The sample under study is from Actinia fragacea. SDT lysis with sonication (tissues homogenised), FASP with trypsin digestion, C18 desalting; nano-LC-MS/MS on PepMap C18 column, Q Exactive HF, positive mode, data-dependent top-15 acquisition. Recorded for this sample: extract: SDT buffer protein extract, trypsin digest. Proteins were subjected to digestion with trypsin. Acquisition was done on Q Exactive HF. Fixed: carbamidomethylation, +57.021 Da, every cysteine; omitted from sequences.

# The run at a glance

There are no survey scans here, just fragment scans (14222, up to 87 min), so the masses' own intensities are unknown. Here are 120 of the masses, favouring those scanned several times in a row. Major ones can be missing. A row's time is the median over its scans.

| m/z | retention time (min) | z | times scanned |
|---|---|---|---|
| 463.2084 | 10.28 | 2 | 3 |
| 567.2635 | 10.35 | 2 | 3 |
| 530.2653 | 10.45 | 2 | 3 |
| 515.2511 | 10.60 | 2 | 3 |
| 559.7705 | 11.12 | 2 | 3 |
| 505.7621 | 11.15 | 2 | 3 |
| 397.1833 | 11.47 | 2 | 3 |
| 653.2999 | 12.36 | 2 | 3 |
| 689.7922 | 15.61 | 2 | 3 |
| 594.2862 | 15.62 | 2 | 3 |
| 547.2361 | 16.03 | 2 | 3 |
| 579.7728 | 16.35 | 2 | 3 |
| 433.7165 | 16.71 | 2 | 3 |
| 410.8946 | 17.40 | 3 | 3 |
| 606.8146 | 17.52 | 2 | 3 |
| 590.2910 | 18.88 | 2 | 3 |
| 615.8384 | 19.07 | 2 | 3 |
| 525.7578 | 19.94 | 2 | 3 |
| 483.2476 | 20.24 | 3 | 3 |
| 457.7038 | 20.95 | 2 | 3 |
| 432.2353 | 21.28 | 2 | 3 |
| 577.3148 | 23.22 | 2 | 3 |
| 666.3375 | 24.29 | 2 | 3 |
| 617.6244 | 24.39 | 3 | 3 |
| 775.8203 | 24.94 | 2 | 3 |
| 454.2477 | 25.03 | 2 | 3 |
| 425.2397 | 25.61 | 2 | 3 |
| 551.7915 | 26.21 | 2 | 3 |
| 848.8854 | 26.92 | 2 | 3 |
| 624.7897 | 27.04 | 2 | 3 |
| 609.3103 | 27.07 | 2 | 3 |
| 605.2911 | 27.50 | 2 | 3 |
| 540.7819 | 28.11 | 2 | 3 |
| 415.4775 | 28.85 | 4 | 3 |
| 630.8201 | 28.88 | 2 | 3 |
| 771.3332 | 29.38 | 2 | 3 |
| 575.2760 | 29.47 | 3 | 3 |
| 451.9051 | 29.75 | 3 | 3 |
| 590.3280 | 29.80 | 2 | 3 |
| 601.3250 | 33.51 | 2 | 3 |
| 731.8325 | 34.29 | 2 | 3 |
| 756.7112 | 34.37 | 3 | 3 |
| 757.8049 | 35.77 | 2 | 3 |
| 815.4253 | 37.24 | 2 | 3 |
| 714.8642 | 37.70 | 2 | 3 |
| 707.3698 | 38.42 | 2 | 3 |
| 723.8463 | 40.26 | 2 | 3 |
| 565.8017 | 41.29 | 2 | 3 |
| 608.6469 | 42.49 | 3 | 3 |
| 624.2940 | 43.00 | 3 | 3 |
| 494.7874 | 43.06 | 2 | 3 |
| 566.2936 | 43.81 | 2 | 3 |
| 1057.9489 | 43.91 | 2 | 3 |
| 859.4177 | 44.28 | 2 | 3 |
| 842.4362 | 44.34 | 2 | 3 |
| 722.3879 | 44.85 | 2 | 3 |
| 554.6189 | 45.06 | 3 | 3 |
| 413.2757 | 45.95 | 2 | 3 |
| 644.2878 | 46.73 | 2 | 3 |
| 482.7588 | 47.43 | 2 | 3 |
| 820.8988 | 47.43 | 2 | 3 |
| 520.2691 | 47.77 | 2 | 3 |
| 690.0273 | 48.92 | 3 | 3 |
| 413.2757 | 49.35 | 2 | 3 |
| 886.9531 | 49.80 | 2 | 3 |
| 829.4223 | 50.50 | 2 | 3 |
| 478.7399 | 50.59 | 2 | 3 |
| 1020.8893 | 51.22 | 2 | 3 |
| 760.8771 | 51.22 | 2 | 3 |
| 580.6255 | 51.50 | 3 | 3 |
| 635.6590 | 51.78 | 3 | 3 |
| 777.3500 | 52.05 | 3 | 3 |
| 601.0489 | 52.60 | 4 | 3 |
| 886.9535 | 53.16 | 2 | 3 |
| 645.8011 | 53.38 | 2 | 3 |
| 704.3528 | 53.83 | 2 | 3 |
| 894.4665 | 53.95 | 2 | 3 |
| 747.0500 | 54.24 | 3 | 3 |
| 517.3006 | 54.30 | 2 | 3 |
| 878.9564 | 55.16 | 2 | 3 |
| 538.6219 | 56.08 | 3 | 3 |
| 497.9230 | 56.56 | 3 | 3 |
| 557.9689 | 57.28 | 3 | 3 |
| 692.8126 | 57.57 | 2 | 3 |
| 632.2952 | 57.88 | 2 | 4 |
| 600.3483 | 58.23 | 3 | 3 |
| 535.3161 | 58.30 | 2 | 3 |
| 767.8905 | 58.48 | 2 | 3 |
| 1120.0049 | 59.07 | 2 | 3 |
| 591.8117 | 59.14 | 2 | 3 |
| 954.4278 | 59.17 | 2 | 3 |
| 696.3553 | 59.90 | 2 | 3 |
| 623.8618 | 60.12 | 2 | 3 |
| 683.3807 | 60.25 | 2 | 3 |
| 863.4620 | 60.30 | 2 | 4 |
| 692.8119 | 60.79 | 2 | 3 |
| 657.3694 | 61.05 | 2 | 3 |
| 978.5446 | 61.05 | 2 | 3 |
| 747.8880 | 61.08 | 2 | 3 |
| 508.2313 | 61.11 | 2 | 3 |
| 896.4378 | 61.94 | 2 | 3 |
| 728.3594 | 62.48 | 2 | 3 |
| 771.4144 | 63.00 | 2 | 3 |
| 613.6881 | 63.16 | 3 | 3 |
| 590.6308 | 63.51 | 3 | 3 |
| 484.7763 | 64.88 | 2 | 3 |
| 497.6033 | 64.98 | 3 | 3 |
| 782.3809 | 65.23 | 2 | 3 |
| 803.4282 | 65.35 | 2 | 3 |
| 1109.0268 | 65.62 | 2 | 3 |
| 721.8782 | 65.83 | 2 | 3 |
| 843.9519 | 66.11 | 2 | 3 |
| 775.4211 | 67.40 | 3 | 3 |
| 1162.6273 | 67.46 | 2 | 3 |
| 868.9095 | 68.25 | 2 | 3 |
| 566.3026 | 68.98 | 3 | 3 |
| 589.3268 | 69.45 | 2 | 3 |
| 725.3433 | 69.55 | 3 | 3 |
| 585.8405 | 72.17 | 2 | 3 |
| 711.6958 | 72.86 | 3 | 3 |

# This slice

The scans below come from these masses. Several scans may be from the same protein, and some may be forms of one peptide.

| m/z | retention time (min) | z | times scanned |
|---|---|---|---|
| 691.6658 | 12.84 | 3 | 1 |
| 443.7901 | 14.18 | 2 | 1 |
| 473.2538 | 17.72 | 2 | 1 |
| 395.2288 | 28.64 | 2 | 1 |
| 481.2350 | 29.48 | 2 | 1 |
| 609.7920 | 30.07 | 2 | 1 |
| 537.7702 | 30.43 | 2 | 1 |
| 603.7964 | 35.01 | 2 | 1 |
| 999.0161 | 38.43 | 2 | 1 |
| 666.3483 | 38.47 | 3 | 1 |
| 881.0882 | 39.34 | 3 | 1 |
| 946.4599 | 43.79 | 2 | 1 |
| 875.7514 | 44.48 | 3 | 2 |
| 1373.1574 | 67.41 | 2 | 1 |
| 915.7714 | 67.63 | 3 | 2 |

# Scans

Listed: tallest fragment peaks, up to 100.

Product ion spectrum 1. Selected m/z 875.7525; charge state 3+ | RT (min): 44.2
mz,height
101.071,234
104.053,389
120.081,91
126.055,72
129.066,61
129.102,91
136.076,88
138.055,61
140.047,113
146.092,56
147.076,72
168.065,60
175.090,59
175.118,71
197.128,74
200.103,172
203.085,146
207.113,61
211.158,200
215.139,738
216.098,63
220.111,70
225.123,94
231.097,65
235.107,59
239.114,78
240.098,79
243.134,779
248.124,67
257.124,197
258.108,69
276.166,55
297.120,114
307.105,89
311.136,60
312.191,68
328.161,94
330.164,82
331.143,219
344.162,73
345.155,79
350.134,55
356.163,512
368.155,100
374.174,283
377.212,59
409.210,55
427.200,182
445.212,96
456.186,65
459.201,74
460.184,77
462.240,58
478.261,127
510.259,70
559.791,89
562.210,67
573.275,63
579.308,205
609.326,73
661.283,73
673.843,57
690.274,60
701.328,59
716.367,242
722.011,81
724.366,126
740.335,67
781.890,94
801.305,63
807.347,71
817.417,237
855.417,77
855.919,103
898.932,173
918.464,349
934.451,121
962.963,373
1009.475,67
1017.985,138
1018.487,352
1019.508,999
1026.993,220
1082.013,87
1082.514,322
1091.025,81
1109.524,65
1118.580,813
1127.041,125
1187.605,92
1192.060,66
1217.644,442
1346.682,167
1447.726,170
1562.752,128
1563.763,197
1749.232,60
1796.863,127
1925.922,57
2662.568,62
Candidate peptides:
* EIMAQQGASFDTEVVTTTHTTTTR: very high
From: Band 4.1-like protein 1 (LOC116288924, A0A6P8HGD4, Actinia tenebrosa)
Matched peaks: immonium Q = 101.07, immonium M = 104.05, immonium F = 120.08, internal GA = 129.07, internal MA-CO = 175.09, y1 = 175.12, internal AQ = 200.10, internal MA = 203.09, internal SF-CO = 207.11, a2 = 215.14, internal GAS = 216.10, b2-H2O = 225.12, internal TE = 231.10, internal SF = 235.11, internal TH = 239.11, b2 = 243.13, internal QQ = 257.12, y2 = 276.17, internal AQQ = 328.16, internal TEV = 330.16, internal MAQ = 331.14, internal SFD = 350.13, b3-H2O = 356.16, b3 = 374.17, y3 = 377.21, y7²⁺ = 409.21, b4-H2O = 427.20, b4 = 445.21, internal MAQQ = 459.20, y4 = 478.26, y9²⁺ = 510.26, y10²⁺ = 559.79, b5 = 573.28, y5 = 579.31, y11²⁺ = 609.33, y12²⁺ = 673.84, b6 = 701.33, y6 = 716.37, y13²⁺ = 724.37, b7-H2O = 740.34, y14²⁺ = 781.89, y7 = 817.42, y15²⁺ = 855.42, y15²⁺ isotope = 855.92, y16²⁺ = 898.93, y8 = 918.46, y17²⁺ = 934.45, y18²⁺ = 962.96, y19-H2O²⁺ = 1017.99, y19-NH3²⁺ = 1018.49, y9 = 1019.51, y19²⁺ = 1026.99, y20-H2O²⁺ = 1082.01, y20-NH3²⁺ = 1082.51, y20²⁺ = 1091.03, y10 = 1118.58, y22²⁺ = 1192.06, y11 = 1217.64, y12 = 1346.68, y13 = 1447.73, y14 = 1562.75, y14 isotope = 1563.76, y16 = 1796.86

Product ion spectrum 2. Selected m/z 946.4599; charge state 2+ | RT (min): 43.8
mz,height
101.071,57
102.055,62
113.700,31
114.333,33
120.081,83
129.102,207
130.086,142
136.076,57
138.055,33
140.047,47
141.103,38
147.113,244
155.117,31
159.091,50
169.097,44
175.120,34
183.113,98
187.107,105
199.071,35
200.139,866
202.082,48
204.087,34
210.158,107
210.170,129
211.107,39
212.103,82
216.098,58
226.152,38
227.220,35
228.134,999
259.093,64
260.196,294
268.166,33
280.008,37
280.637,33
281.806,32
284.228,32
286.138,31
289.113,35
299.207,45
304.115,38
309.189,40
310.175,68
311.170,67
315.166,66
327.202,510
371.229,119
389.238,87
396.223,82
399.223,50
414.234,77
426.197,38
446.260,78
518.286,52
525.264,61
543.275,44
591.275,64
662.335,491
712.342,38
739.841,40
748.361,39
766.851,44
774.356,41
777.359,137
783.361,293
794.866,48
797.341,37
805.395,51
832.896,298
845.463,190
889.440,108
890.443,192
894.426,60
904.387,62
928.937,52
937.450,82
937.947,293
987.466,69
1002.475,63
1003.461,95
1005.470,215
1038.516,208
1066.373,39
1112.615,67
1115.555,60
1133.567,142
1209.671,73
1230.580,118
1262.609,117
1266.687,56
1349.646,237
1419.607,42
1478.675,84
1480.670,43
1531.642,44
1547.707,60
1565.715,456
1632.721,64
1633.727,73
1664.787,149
Candidate peptides:
* NLVSESEKDLDGSEELK: very high
From: Tubulin-specific chaperone A (LOC116307163, A0A6P8J110, Actinia tenebrosa)
Matched peaks: immonium E = 102.06, y1-H2O = 129.10, y1-NH3 = 130.09, y1 = 147.11, internal VS-H2O = 169.10, internal VS = 187.11, a2 = 200.14, b2-NH3 = 211.11, b2 = 228.13, internal EE = 259.09, y2 = 260.20, internal LDG = 286.14, a3 = 299.21, internal SES = 304.12, b3-H2O = 309.19, b3-NH3 = 310.18, b3 = 327.20, y3-H2O = 371.23, y3 = 389.24, b4-H2O = 396.22, b4 = 414.23, y4 = 518.29, b5-H2O = 525.26, b5 = 543.28, y6 = 662.34, y13²⁺ = 739.84, y14-H2O²⁺ = 774.36, y7 = 777.36, y14²⁺ = 783.36, y15²⁺ = 832.90, y16²⁺ = 889.44, y8 = 890.44, precursor-H2O²⁺ = 937.45, precursor-NH3²⁺ = 937.95, y9-H2O = 987.47, b9 = 1002.48, y9 = 1005.47, b10 = 1115.56, y10 = 1133.57, b11 = 1230.58, y11 = 1262.61, y12 = 1349.65, y13 = 1478.68, y14-H2O = 1547.71, y14 = 1565.72, b15 = 1632.72, b15 isotope = 1633.73, y15 = 1664.79

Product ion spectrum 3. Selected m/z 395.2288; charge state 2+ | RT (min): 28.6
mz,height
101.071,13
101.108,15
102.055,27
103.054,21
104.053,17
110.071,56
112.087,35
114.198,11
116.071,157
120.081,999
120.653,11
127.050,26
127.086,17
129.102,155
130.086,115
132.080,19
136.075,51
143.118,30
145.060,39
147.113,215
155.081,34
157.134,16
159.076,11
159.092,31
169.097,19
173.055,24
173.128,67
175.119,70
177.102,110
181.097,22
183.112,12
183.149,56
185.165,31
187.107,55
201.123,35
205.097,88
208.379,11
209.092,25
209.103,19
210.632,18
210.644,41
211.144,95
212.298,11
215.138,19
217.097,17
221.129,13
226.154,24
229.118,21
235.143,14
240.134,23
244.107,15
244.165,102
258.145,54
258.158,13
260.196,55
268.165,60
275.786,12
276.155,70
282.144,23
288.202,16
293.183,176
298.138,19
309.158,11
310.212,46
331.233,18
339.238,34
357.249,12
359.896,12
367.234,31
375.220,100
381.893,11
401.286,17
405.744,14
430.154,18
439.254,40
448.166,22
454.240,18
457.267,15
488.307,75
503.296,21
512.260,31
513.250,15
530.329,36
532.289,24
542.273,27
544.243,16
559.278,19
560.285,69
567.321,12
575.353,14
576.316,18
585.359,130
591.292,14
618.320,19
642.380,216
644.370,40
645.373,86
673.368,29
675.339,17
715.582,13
Candidate peptides:
* FGPLVEK: very high
From: Uncharacterized protein LOC116308967 (LOC116308967, A0A6P8J5F5, Actinia tenebrosa)
Matched peaks: immonium K = 101.11, immonium E = 102.06, immonium F = 120.08, internal GP-CO = 127.09, y1-H2O = 129.10, y1-NH3 = 130.09, y1 = 147.11, internal GP = 155.08, a2 = 177.10, internal PL-CO = 183.15, internal VE-CO = 201.12, b2 = 205.10, internal PL = 211.14, internal VE = 229.12, y2-H2O = 258.15, internal GPL = 268.17, y2 = 276.16, y5²⁺ = 293.18, internal PLV = 310.21, internal GPLV = 367.23, y3 = 375.22, internal PLVE = 439.25, y4 = 488.31, y5 = 585.36, y6 = 642.38

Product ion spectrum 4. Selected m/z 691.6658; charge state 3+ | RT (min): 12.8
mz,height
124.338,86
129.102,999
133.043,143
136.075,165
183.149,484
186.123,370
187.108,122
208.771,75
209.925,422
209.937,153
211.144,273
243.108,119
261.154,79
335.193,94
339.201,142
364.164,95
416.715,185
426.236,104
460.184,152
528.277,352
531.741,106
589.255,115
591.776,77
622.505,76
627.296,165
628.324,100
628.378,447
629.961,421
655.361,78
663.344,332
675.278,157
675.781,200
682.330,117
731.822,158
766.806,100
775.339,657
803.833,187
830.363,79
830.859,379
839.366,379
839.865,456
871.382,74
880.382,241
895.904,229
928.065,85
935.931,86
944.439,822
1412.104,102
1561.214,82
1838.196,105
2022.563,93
Candidate peptides:
* GKPIQSIGDDDDDEERRK: very high
From: Band 4.1-like protein 1 (LOC116288924, A0A6P8HGD4, Actinia tenebrosa)
Matched peaks: y1-H2O = 129.10, b2 = 186.12, internal PIQ = 339.20, y6²⁺ = 416.72, internal PIQS = 426.24, y8²⁺ = 531.74, y9²⁺ = 589.26, y16³⁺ = 629.96, y11²⁺ = 675.28, y11²⁺ isotope = 675.78, y12²⁺ = 731.82, y13²⁺ = 775.34, y14-H2O²⁺ = 830.36, y14-NH3²⁺ = 830.86, y14²⁺ = 839.37, y14²⁺ isotope = 839.87, y15²⁺ = 895.90, y16-NH3²⁺ = 935.93, y16²⁺ = 944.44

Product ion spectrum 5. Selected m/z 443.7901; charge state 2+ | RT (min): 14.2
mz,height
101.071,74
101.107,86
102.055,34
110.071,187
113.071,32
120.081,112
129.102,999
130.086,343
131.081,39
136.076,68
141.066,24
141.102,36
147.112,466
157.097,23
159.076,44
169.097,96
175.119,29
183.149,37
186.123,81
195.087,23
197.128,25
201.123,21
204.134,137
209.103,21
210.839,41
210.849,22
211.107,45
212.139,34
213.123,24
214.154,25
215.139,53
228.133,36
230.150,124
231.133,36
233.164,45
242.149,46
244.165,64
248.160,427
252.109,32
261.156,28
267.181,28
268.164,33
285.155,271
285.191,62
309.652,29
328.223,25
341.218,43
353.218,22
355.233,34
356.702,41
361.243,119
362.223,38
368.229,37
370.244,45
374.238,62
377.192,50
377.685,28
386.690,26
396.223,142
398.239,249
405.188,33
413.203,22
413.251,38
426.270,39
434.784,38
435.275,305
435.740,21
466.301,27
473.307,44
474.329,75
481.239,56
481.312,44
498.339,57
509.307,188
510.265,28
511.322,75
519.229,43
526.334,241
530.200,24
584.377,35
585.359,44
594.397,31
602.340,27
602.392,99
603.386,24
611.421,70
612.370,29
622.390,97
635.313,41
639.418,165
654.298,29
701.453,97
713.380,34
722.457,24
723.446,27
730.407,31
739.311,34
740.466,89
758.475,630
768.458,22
Candidate peptides:
* KGVQLITK: very high
From: Band 4.1-like protein 1 (LOC116288924, A0A6P8HGD4, Actinia tenebrosa)
Matched peaks: immonium Q = 101.07, a1 = 101.11, y1-H2O = 129.10, y1-NH3 = 130.09, y1 = 147.11, internal GV = 157.10, b2-NH3 = 169.10, b2 = 186.12, internal IT-H2O = 197.13, internal QL-CO = 214.15, internal IT = 215.14, internal VQ = 228.13, y2-H2O = 230.15, y2-NH3 = 231.13, internal QL = 242.15, y2 = 248.16, b3-H2O = 267.18, b3-NH3 = 268.16, internal GVQ = 285.16, b3 = 285.19, internal LIT = 328.22, internal VQL = 341.22, internal QLI = 355.23, y3 = 361.24, b7-NH3²⁺ = 362.22, b4-NH3 = 396.22, internal GVQL = 398.24, b4 = 413.25, precursor-H2O²⁺ = 434.78, precursor-NH3²⁺ = 435.28, y4 = 474.33, a5 = 498.34, b5-NH3 = 509.31, b5 = 526.33, y5-H2O = 584.38, y5-NH3 = 585.36, y5 = 602.39, a6 = 611.42, b6-NH3 = 622.39, b6 = 639.42, y6 = 701.45, b7-H2O = 722.46, b7-NH3 = 723.45, b7 = 740.47, y7 = 758.48

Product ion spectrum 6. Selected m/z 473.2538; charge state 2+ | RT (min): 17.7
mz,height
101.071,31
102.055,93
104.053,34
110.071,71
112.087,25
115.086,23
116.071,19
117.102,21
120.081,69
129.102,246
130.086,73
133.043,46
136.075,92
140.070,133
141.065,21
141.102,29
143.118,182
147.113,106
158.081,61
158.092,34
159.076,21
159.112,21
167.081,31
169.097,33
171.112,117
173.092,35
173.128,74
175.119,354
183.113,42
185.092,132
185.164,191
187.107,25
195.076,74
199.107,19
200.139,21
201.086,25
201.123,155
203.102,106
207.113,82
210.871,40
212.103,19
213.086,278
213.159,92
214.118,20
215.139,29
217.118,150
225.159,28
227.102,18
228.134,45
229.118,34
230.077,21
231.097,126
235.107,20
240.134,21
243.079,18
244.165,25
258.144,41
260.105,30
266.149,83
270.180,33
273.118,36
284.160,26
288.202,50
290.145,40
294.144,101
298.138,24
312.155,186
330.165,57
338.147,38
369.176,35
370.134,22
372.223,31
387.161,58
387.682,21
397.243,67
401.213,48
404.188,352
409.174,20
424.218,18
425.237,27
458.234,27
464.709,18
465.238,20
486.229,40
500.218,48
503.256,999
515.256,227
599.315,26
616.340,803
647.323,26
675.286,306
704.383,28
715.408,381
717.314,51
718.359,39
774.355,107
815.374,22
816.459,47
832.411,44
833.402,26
Candidate peptides:
* ETVIVNDR: very high
From: alpha-L-fucosidase (LOC116295976, A0A6P8I4V7, Actinia tenebrosa)
Matched peaks: a1 = 102.06, immonium R-NH3 = 112.09, y1-NH3 = 158.09, internal TV-CO = 173.13, y1 = 175.12, internal TV-H2O = 183.11, internal VI-CO = 185.16, internal TV = 201.12, a2 = 203.10, b2-H2O = 213.09, internal VI = 213.16, internal VN = 214.12, internal ND = 230.08, b2 = 231.10, y2-NH3 = 273.12, y2 = 290.15, b3-H2O = 312.16, b3 = 330.17, y3-NH3 = 387.16, y3 = 404.19, b4-H2O = 425.24, y4-NH3 = 486.23, y4 = 503.26, y5-NH3 = 599.32, y5 = 616.34, y6 = 715.41, y7 = 816.46
Probably mixed in: GLVCGGPER (2+, m/z 472.73): b2 = 171.11, b3 = 270.18, y3 = 401.21, y4 = 458.23, y5 = 515.26, y6 = 675.29, y7 = 774.36

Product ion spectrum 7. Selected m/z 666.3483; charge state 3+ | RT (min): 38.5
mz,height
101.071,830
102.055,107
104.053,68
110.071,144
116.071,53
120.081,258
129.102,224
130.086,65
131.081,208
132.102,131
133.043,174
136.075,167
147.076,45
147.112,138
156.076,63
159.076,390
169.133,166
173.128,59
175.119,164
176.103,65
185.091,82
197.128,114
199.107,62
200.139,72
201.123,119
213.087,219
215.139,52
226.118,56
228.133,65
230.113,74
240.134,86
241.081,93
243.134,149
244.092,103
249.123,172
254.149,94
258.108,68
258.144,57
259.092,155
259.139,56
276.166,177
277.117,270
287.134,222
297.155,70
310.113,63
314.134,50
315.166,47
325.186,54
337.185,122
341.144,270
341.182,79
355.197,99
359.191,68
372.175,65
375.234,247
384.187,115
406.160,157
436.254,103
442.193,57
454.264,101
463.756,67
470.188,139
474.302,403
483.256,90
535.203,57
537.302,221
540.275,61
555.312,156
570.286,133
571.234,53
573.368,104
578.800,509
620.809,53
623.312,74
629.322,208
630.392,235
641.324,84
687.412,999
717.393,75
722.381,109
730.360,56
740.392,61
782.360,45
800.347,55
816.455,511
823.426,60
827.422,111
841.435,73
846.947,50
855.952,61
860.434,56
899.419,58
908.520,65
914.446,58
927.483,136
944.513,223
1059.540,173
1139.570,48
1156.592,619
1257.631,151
Candidate peptides:
* SAQPVGTVTPDQEGGVVVTR: very high
From: Band 4.1-like protein 1 (LOC116288924, A0A6P8HGD4, Actinia tenebrosa)
Matched peaks: immonium Q = 101.07, immonium E = 102.06, a2 = 131.08, b2 = 159.08, internal PV-CO = 169.13, internal TV-CO = 173.13, y1 = 175.12, internal PD-CO = 185.09, internal PV = 197.13, internal TP = 199.11, internal TV = 201.12, internal PD = 213.09, internal QP = 226.12, internal QE-CO = 230.11, internal VGT-H2O = 240.13, internal DQ = 244.09, internal PVG = 254.15, internal QE = 258.11, internal VGT = 258.14, a3 = 259.14, y2 = 276.17, b3 = 287.13, internal AQP = 297.16, internal TPD = 314.13, internal QPV = 325.19, internal PDQ = 341.14, internal PVGT = 355.20, internal GTVT = 359.19, y3 = 375.23, b4 = 384.19, internal TPDQ = 442.19, internal PVGTV = 454.26, y9-H2O²⁺ = 463.76, internal PDQE = 470.19, y4 = 474.30, b5 = 483.26, b6 = 540.28, internal PVGTVT = 555.31, y11-NH3²⁺ = 570.29, y5 = 573.37, y11²⁺ = 578.80, y12-NH3²⁺ = 620.81, b7-H2O = 623.31, y12²⁺ = 629.32, y6 = 630.39, b7 = 641.32, y7 = 687.41, b8-H2O = 722.38, b8 = 740.39, y8 = 816.46, b9-H2O = 823.43, b9 = 841.44, y17-H2O²⁺ = 846.95, y17²⁺ = 855.95, y9-NH3 = 927.48, y9 = 944.51, y10 = 1059.54, y11-NH3 = 1139.57, y11 = 1156.59, y12 = 1257.63

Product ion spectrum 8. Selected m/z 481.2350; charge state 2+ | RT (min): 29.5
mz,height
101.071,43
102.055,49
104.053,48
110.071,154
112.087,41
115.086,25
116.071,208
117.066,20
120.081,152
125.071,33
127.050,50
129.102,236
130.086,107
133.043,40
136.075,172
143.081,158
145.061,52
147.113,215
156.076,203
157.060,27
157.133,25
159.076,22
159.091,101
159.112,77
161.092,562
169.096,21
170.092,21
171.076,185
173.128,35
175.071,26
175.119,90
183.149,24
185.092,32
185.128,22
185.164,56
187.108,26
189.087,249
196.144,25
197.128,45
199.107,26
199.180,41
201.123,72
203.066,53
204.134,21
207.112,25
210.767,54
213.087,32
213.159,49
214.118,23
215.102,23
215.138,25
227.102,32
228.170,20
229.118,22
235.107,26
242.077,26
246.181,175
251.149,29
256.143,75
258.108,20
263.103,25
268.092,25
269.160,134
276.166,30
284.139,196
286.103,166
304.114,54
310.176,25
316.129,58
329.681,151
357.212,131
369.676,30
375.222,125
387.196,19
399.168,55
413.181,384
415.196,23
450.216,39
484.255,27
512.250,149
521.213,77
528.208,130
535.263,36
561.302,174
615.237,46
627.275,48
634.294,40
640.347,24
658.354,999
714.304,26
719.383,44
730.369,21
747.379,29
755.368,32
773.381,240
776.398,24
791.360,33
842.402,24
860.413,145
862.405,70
Candidate peptides:
* TSDPWEVK: very high
From: Myelin transcription factor 1-like protein (LOC116295369, A0A6P8HUE4, Actinia tenebrosa)
Matched peaks: immonium E = 102.06, y1-H2O = 129.10, y1-NH3 = 130.09, y1 = 147.11, immonium W = 159.09, a2 = 161.09, b2-H2O = 171.08, internal SD-CO = 175.07, internal DP-CO = 185.09, b2 = 189.09, internal EV-CO = 201.12, internal SD = 203.07, internal DP = 213.09, y2-H2O = 228.17, internal EV = 229.12, y2 = 246.18, internal PW-CO = 256.14, internal PW = 284.14, b3-H2O = 286.10, b3 = 304.11, internal WE = 316.13, y5²⁺ = 329.68, y3-H2O = 357.21, y3 = 375.22, y6²⁺ = 387.20, internal DPW = 399.17, internal PWE = 413.18, internal WEV = 415.20, internal PWEV = 512.25, internal DPWE = 528.21, y4 = 561.30, y5-H2O = 640.35, y5 = 658.35, y6-H2O = 755.37, y6 = 773.38, y7-H2O = 842.40, y7 = 860.41

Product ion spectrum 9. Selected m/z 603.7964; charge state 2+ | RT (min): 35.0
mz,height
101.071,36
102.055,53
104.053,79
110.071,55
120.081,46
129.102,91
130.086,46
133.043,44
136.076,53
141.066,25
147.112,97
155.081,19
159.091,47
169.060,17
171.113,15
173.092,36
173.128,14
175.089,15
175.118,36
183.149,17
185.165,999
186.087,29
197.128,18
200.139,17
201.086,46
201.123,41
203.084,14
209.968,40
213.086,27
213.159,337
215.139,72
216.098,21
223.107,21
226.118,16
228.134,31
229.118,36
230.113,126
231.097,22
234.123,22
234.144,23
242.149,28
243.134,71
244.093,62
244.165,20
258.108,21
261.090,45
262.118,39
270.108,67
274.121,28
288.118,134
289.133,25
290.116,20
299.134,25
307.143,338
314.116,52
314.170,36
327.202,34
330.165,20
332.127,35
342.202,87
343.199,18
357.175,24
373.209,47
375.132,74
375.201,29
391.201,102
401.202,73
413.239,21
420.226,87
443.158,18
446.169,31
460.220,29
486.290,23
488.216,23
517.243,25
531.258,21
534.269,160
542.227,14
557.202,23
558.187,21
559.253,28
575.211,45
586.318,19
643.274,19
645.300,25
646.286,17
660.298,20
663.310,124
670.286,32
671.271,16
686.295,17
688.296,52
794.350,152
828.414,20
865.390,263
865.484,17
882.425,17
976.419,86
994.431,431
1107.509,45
Candidate peptides: unidentified

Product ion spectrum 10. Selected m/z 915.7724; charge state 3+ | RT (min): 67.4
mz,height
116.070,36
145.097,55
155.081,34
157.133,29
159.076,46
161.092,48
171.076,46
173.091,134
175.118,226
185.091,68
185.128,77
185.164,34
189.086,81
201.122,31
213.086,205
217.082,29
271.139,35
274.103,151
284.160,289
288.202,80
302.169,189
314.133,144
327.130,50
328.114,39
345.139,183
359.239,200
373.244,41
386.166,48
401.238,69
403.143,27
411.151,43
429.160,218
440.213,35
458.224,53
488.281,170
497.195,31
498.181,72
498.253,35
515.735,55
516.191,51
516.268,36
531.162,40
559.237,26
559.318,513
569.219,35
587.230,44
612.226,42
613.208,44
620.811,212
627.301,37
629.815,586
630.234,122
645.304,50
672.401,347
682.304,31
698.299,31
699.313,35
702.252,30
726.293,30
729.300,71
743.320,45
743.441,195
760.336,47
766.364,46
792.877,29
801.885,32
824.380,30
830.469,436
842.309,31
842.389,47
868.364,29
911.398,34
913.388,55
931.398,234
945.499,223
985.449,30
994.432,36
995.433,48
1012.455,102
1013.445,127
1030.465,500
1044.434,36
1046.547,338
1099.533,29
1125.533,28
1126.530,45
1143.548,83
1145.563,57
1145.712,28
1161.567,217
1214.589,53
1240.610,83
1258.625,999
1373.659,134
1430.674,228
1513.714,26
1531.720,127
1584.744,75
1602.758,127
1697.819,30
Candidate peptides:
* TSLVDEDGNVIATGDPDTDSAIAEAIR: very high
From: Band 4.1-like protein 1 (LOC116288924, A0A6P8HGD4, Actinia tenebrosa)
Matched peaks: internal AT-CO = 145.10, internal AT-H2O = 155.08, internal IA-CO = 157.13, internal TG = 159.08, a2 = 161.09, b2-H2O = 171.08, internal AT = 173.09, y1 = 175.12, internal DP-CO = 185.09, internal IA = 185.13, b2 = 189.09, internal SL = 201.12, internal DP = 213.09, internal DT = 217.08, internal GNV = 271.14, internal TGD = 274.10, b3-H2O = 284.16, y2 = 288.20, b3 = 302.17, internal PDT = 314.13, internal DPD = 328.11, internal ATGD = 345.14, y3 = 359.24, a4 = 373.24, internal DGNV = 386.17, b4 = 401.24, internal DPDT = 429.16, y4 = 488.28, b5-H2O = 498.25, internal PDTDS = 516.19, b5 = 516.27, y5 = 559.32, internal PDTDSA = 587.23, y12-H2O²⁺ = 620.81, b6-H2O = 627.30, y12²⁺ = 629.82, b6 = 645.30, y6 = 672.40, y7 = 743.44, b7 = 760.34, y15²⁺ = 766.36, y16-H2O²⁺ = 792.88, y16²⁺ = 801.89, y8 = 830.47, b9-H2O = 913.39, b9 = 931.40, y9 = 945.50, b10-H2O = 1012.46, b10-NH3 = 1013.45, b10 = 1030.47, y10 = 1046.55, b11-H2O = 1125.53, b11-NH3 = 1126.53, b11 = 1143.55, y11 = 1161.57, b12 = 1214.59, y12-H2O = 1240.61, y12 = 1258.63, y13 = 1373.66, y14 = 1430.67, y15-H2O = 1513.71, y15 = 1531.72, b16 = 1584.74, y16 = 1602.76, y17-H2O = 1697.82

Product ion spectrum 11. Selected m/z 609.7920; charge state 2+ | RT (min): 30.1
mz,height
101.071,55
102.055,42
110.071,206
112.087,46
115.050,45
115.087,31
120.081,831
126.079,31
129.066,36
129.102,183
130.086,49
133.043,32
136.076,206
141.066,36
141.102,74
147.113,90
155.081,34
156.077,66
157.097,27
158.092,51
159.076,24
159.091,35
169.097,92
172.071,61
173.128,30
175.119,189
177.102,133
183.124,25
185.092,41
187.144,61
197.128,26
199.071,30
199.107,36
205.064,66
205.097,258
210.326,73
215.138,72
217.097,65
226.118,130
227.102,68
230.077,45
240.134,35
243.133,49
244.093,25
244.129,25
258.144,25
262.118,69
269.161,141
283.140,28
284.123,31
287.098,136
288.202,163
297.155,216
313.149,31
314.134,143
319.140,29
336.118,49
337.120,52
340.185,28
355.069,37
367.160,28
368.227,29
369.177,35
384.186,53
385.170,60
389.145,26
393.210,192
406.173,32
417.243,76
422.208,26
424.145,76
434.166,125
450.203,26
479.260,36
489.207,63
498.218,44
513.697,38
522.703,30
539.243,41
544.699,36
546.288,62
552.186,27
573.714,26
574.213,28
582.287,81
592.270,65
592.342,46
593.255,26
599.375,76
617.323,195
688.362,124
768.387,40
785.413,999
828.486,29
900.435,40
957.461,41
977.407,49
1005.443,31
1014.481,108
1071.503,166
Candidate peptides:
* FGGGDPAAEEIR: very high
From: Uncharacterized protein LOC116308967 (LOC116308967, A0A6P8J5F5, Actinia tenebrosa)
Matched peaks: immonium E = 102.06, immonium R-NH3 = 112.09, internal GG = 115.05, immonium F = 120.08, internal PA-CO = 141.10, y1-NH3 = 158.09, internal PA = 169.10, internal GGG = 172.07, y1 = 175.12, a2 = 177.10, b2 = 205.10, internal EI-CO = 215.14, internal GGD = 230.08, internal PAA = 240.13, internal EI = 243.13, b3 = 262.12, internal DPA = 284.12, internal GGGD = 287.10, y2 = 288.20, b4 = 319.14, internal PAAE = 369.18, y7²⁺ = 393.21, a5 = 406.17, y3 = 417.24, b5 = 434.17, internal PAAEE = 498.22, y4 = 546.29, y5 = 617.32, y6 = 688.36, y7-NH3 = 768.39, y7 = 785.41, y8 = 900.44, y9 = 957.46, y10 = 1014.48, y11 = 1071.50

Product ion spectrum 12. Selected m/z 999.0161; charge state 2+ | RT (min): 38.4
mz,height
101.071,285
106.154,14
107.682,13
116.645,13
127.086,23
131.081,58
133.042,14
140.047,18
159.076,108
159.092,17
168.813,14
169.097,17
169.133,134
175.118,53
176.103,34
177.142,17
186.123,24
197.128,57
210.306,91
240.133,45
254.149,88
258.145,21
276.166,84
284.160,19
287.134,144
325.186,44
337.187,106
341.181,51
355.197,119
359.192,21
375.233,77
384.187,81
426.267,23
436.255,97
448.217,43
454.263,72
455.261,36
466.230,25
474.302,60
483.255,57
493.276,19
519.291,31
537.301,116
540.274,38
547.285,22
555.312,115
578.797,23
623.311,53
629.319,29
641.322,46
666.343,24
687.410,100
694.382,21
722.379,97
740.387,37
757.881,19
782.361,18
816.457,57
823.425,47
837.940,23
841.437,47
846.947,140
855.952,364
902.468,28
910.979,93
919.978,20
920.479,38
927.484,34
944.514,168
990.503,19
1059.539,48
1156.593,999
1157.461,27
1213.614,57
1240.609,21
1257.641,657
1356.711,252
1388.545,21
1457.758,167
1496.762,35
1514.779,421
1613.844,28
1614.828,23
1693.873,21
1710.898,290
Same neutral mass as scan 7, in a different charge state and at about the same time. Recurring here: scan 7's y8, y9, y10, y11, y11²⁺, y12, y12²⁺ and y17²⁺.
Candidate peptides:
* SAQPVGTVTPDQEGGVVVTR: very high
From: Band 4.1-like protein 1 (LOC116288924, A0A6P8HGD4, Actinia tenebrosa)
Matched peaks: immonium Q = 101.07, a2 = 131.08, b2 = 159.08, internal PV-CO = 169.13, y1 = 175.12, internal PV = 197.13, internal VGT-H2O = 240.13, internal PVG = 254.15, internal VGT = 258.15, y2 = 276.17, b3 = 287.13, internal QPV = 325.19, internal PVGT = 355.20, internal GTVT = 359.19, y3 = 375.23, b4 = 384.19, internal PVGTV = 454.26, a5 = 455.26, b5-NH3 = 466.23, y4 = 474.30, b5 = 483.26, b6 = 540.27, internal PVGTVT = 555.31, y11²⁺ = 578.80, b7-H2O = 623.31, y12²⁺ = 629.32, b7 = 641.32, y7 = 687.41, b8-H2O = 722.38, b8 = 740.39, y8 = 816.46, b9-H2O = 823.43, b9 = 841.44, y17-H2O²⁺ = 846.95, y17²⁺ = 855.95, y18-H2O²⁺ = 910.98, y18²⁺ = 919.98, b10-H2O = 920.48, y9-NH3 = 927.48, y9 = 944.51, precursor-NH3²⁺ = 990.50, y10 = 1059.54, y11 = 1156.59, y12-NH3 = 1240.61, y12 = 1257.64, y13 = 1356.71, y14 = 1457.76, y15-H2O = 1496.76, y15 = 1514.78, y16 = 1613.84, y17-NH3 = 1693.87, y17 = 1710.90

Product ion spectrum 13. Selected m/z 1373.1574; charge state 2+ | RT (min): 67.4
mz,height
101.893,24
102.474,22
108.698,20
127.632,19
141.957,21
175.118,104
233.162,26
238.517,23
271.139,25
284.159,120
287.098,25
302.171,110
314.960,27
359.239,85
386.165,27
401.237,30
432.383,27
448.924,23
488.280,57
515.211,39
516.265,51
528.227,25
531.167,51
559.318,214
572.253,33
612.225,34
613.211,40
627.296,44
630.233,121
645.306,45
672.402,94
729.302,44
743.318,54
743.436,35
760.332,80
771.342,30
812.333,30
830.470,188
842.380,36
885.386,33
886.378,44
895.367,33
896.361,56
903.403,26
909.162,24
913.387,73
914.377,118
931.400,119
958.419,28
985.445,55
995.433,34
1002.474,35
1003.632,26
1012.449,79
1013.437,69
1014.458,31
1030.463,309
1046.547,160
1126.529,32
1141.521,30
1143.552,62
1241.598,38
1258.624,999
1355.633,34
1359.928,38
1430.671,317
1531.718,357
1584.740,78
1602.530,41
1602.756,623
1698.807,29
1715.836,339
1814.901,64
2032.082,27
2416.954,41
Same neutral mass as scan 10, in a different charge state and at about the same time. The peaks in common include scan 10's y6, y7, y8, y10, y12, y14, y15 and y16.
Candidate peptides:
* TSLVDEDGNVIATGDPDTDSAIAEAIR: very high
From: Band 4.1-like protein 1 (LOC116288924, A0A6P8HGD4, Actinia tenebrosa)
Matched peaks: y1 = 175.12, internal GNV = 271.14, b3-H2O = 284.16, internal DGN = 287.10, b3 = 302.17, y3 = 359.24, internal DGNV = 386.17, b4 = 401.24, y4 = 488.28, b5 = 516.27, y5 = 559.32, b6-H2O = 627.30, b6 = 645.31, y6 = 672.40, y7 = 743.44, b7 = 760.33, y8 = 830.47, a9 = 903.40, b9-H2O = 913.39, b9-NH3 = 914.38, b9 = 931.40, a10 = 1002.47, b10-H2O = 1012.45, b10-NH3 = 1013.44, b10 = 1030.46, y10 = 1046.55, b11-NH3 = 1126.53, b11 = 1143.55, y12-NH3 = 1241.60, y12 = 1258.62, b14-NH3 = 1355.63, y14 = 1430.67, y15 = 1531.72, b16 = 1584.74, y16 = 1602.76, y17-NH3 = 1698.81, y17 = 1715.84, y18 = 1814.90

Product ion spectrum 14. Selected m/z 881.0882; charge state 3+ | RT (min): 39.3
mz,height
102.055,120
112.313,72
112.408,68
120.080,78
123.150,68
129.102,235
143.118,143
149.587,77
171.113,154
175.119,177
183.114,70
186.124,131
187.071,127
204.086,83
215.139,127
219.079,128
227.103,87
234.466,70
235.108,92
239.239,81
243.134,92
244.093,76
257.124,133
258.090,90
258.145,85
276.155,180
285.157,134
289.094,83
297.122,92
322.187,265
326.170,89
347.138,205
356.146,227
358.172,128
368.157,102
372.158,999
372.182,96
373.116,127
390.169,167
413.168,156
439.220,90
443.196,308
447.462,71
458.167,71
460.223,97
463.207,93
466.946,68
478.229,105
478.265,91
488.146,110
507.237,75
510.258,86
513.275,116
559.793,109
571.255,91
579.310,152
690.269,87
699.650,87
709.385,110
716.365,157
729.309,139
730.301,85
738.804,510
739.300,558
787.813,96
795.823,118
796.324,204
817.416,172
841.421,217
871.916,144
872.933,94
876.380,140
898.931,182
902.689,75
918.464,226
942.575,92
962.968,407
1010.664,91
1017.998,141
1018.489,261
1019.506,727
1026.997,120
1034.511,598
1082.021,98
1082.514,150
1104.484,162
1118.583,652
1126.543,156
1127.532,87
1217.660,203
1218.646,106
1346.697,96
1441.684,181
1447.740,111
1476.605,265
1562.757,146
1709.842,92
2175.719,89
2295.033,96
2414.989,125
Against scan 1, this peptide measures about 16.01 Da heavier. Recurring here: scan 1's y10²⁺, y11, y12, y13, y14, y16²⁺, y18²⁺ and y19²⁺.
Candidate peptides:
* EIM[Oxidation]AQQGASFDTEVVTTTHTTTTR: very high
From: Band 4.1-like protein 1 (LOC116288924, A0A6P8HGD4, Actinia tenebrosa)
Matched peaks: a1 = 102.06, immonium F = 120.08, y1 = 175.12, a2 = 215.14, internal M[Oxidation]A = 219.08, internal SF = 235.11, b2 = 243.13, internal QQ = 257.12, b3-CH4SO = 326.17, internal M[Oxidation]AQ = 347.14, b3-H2O = 372.16, b3 = 390.17, b4-H2O = 443.20, internal IM[Oxidation]AQ = 460.22, y4 = 478.27, y9²⁺ = 510.26, y10²⁺ = 559.79, b5-H2O = 571.26, y5 = 579.31, y6 = 716.37, y7 = 817.42, y16²⁺ = 898.93, y8 = 918.46, y18²⁺ = 962.97, y19-H2O²⁺ = 1018.00, y19-NH3²⁺ = 1018.49, y9 = 1019.51, y19²⁺ = 1027.00, y20-H2O²⁺ = 1082.02, y20-H2O²⁺ isotope = 1082.51, y10 = 1118.58, y21²⁺ = 1126.54, y11 = 1217.66, y12 = 1346.70, y13 = 1447.74, y14 = 1562.76, y15 = 1709.84

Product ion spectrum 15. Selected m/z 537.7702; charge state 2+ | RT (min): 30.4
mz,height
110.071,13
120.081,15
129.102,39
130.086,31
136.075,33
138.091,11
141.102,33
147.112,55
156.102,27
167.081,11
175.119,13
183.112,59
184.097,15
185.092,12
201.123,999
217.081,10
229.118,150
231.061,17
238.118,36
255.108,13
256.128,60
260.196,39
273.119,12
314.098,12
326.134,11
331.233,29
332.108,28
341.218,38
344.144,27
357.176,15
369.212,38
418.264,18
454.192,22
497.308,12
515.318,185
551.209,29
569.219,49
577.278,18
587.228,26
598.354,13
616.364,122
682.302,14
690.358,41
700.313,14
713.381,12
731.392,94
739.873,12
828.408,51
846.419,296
Candidate peptides:
* DLDDTPSAIK: very high
From: Band 4.1-like protein 1 (LOC116288924, A0A6P8HGD4, Actinia tenebrosa)
Matched peaks: y1-H2O = 129.10, y1-NH3 = 130.09, y1 = 147.11, internal PS-H2O = 167.08, internal PS = 185.09, a2 = 201.12, internal DT = 217.08, b2 = 229.12, internal DD = 231.06, internal PSA-H2O = 238.12, internal PSA = 256.13, y2 = 260.20, internal DDT-H2O = 314.10, b3-H2O = 326.13, y3 = 331.23, internal DDT = 332.11, b3 = 344.14, internal TPSA = 357.18, internal PSAI = 369.21, y4 = 418.26, y5-H2O = 497.31, y5 = 515.32, y6-H2O = 598.35, y6 = 616.36, y7-H2O = 713.38, y7 = 731.39, y8-H2O = 828.41, y8 = 846.42

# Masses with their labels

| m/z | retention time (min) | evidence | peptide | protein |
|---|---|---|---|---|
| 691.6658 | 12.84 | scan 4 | GKPIQSIGDDDDDEERRK | Band 4.1-like protein 1 (A0A6P8HGD4) |
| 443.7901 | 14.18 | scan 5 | KGVQLITK | Band 4.1-like protein 1 (A0A6P8HGD4) |
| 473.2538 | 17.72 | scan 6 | ETVIVNDR | alpha-L-fucosidase (A0A6P8I4V7) |
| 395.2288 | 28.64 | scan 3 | FGPLVEK | Uncharacterized protein LOC116308967 (A0A6P8J5F5) |
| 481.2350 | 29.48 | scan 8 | TSDPWEVK | Myelin transcription factor 1-like protein (A0A6P8HUE4) |
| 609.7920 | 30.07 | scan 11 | FGGGDPAAEEIR | Uncharacterized protein LOC116308967 (A0A6P8J5F5) |
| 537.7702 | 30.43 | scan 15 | DLDDTPSAIK | Band 4.1-like protein 1 (A0A6P8HGD4) |
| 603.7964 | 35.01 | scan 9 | not assigned | - |
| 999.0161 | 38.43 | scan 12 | SAQPVGTVTPDQEGGVVVTR | Band 4.1-like protein 1 (A0A6P8HGD4) |
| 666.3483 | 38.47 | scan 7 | SAQPVGTVTPDQEGGVVVTR | Band 4.1-like protein 1 (A0A6P8HGD4) |
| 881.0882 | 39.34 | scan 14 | EIM[Oxidation]AQQGASFDTEVVTTTHTTTTR | Band 4.1-like protein 1 (A0A6P8HGD4) |
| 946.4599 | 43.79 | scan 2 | NLVSESEKDLDGSEELK | Tubulin-specific chaperone A (A0A6P8J110) |
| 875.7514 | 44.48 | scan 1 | EIMAQQGASFDTEVVTTTHTTTTR | Band 4.1-like protein 1 (A0A6P8HGD4) |
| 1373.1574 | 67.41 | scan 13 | TSLVDEDGNVIATGDPDTDSAIAEAIR | Band 4.1-like protein 1 (A0A6P8HGD4) |
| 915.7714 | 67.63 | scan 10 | TSLVDEDGNVIATGDPDTDSAIAEAIR | Band 4.1-like protein 1 (A0A6P8HGD4) |

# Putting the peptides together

- Scans 1, 4, 5, 7, 10, 12, 13, 14 and 15: 6 peptides of Band 4.1-like protein 1 (LOC116288924, A0A6P8HGD4, Actinia tenebrosa). These scans cover residues 605-622, 634-641, 690-699, 786-805, 853-876 and 888-914 of its 938 residues.
- Scans 3 and 11: 2 peptides of Uncharacterized protein LOC116308967 (LOC116308967, A0A6P8J5F5, Actinia tenebrosa). These scans cover residues 26-37 and 40-46 of its 200 residues.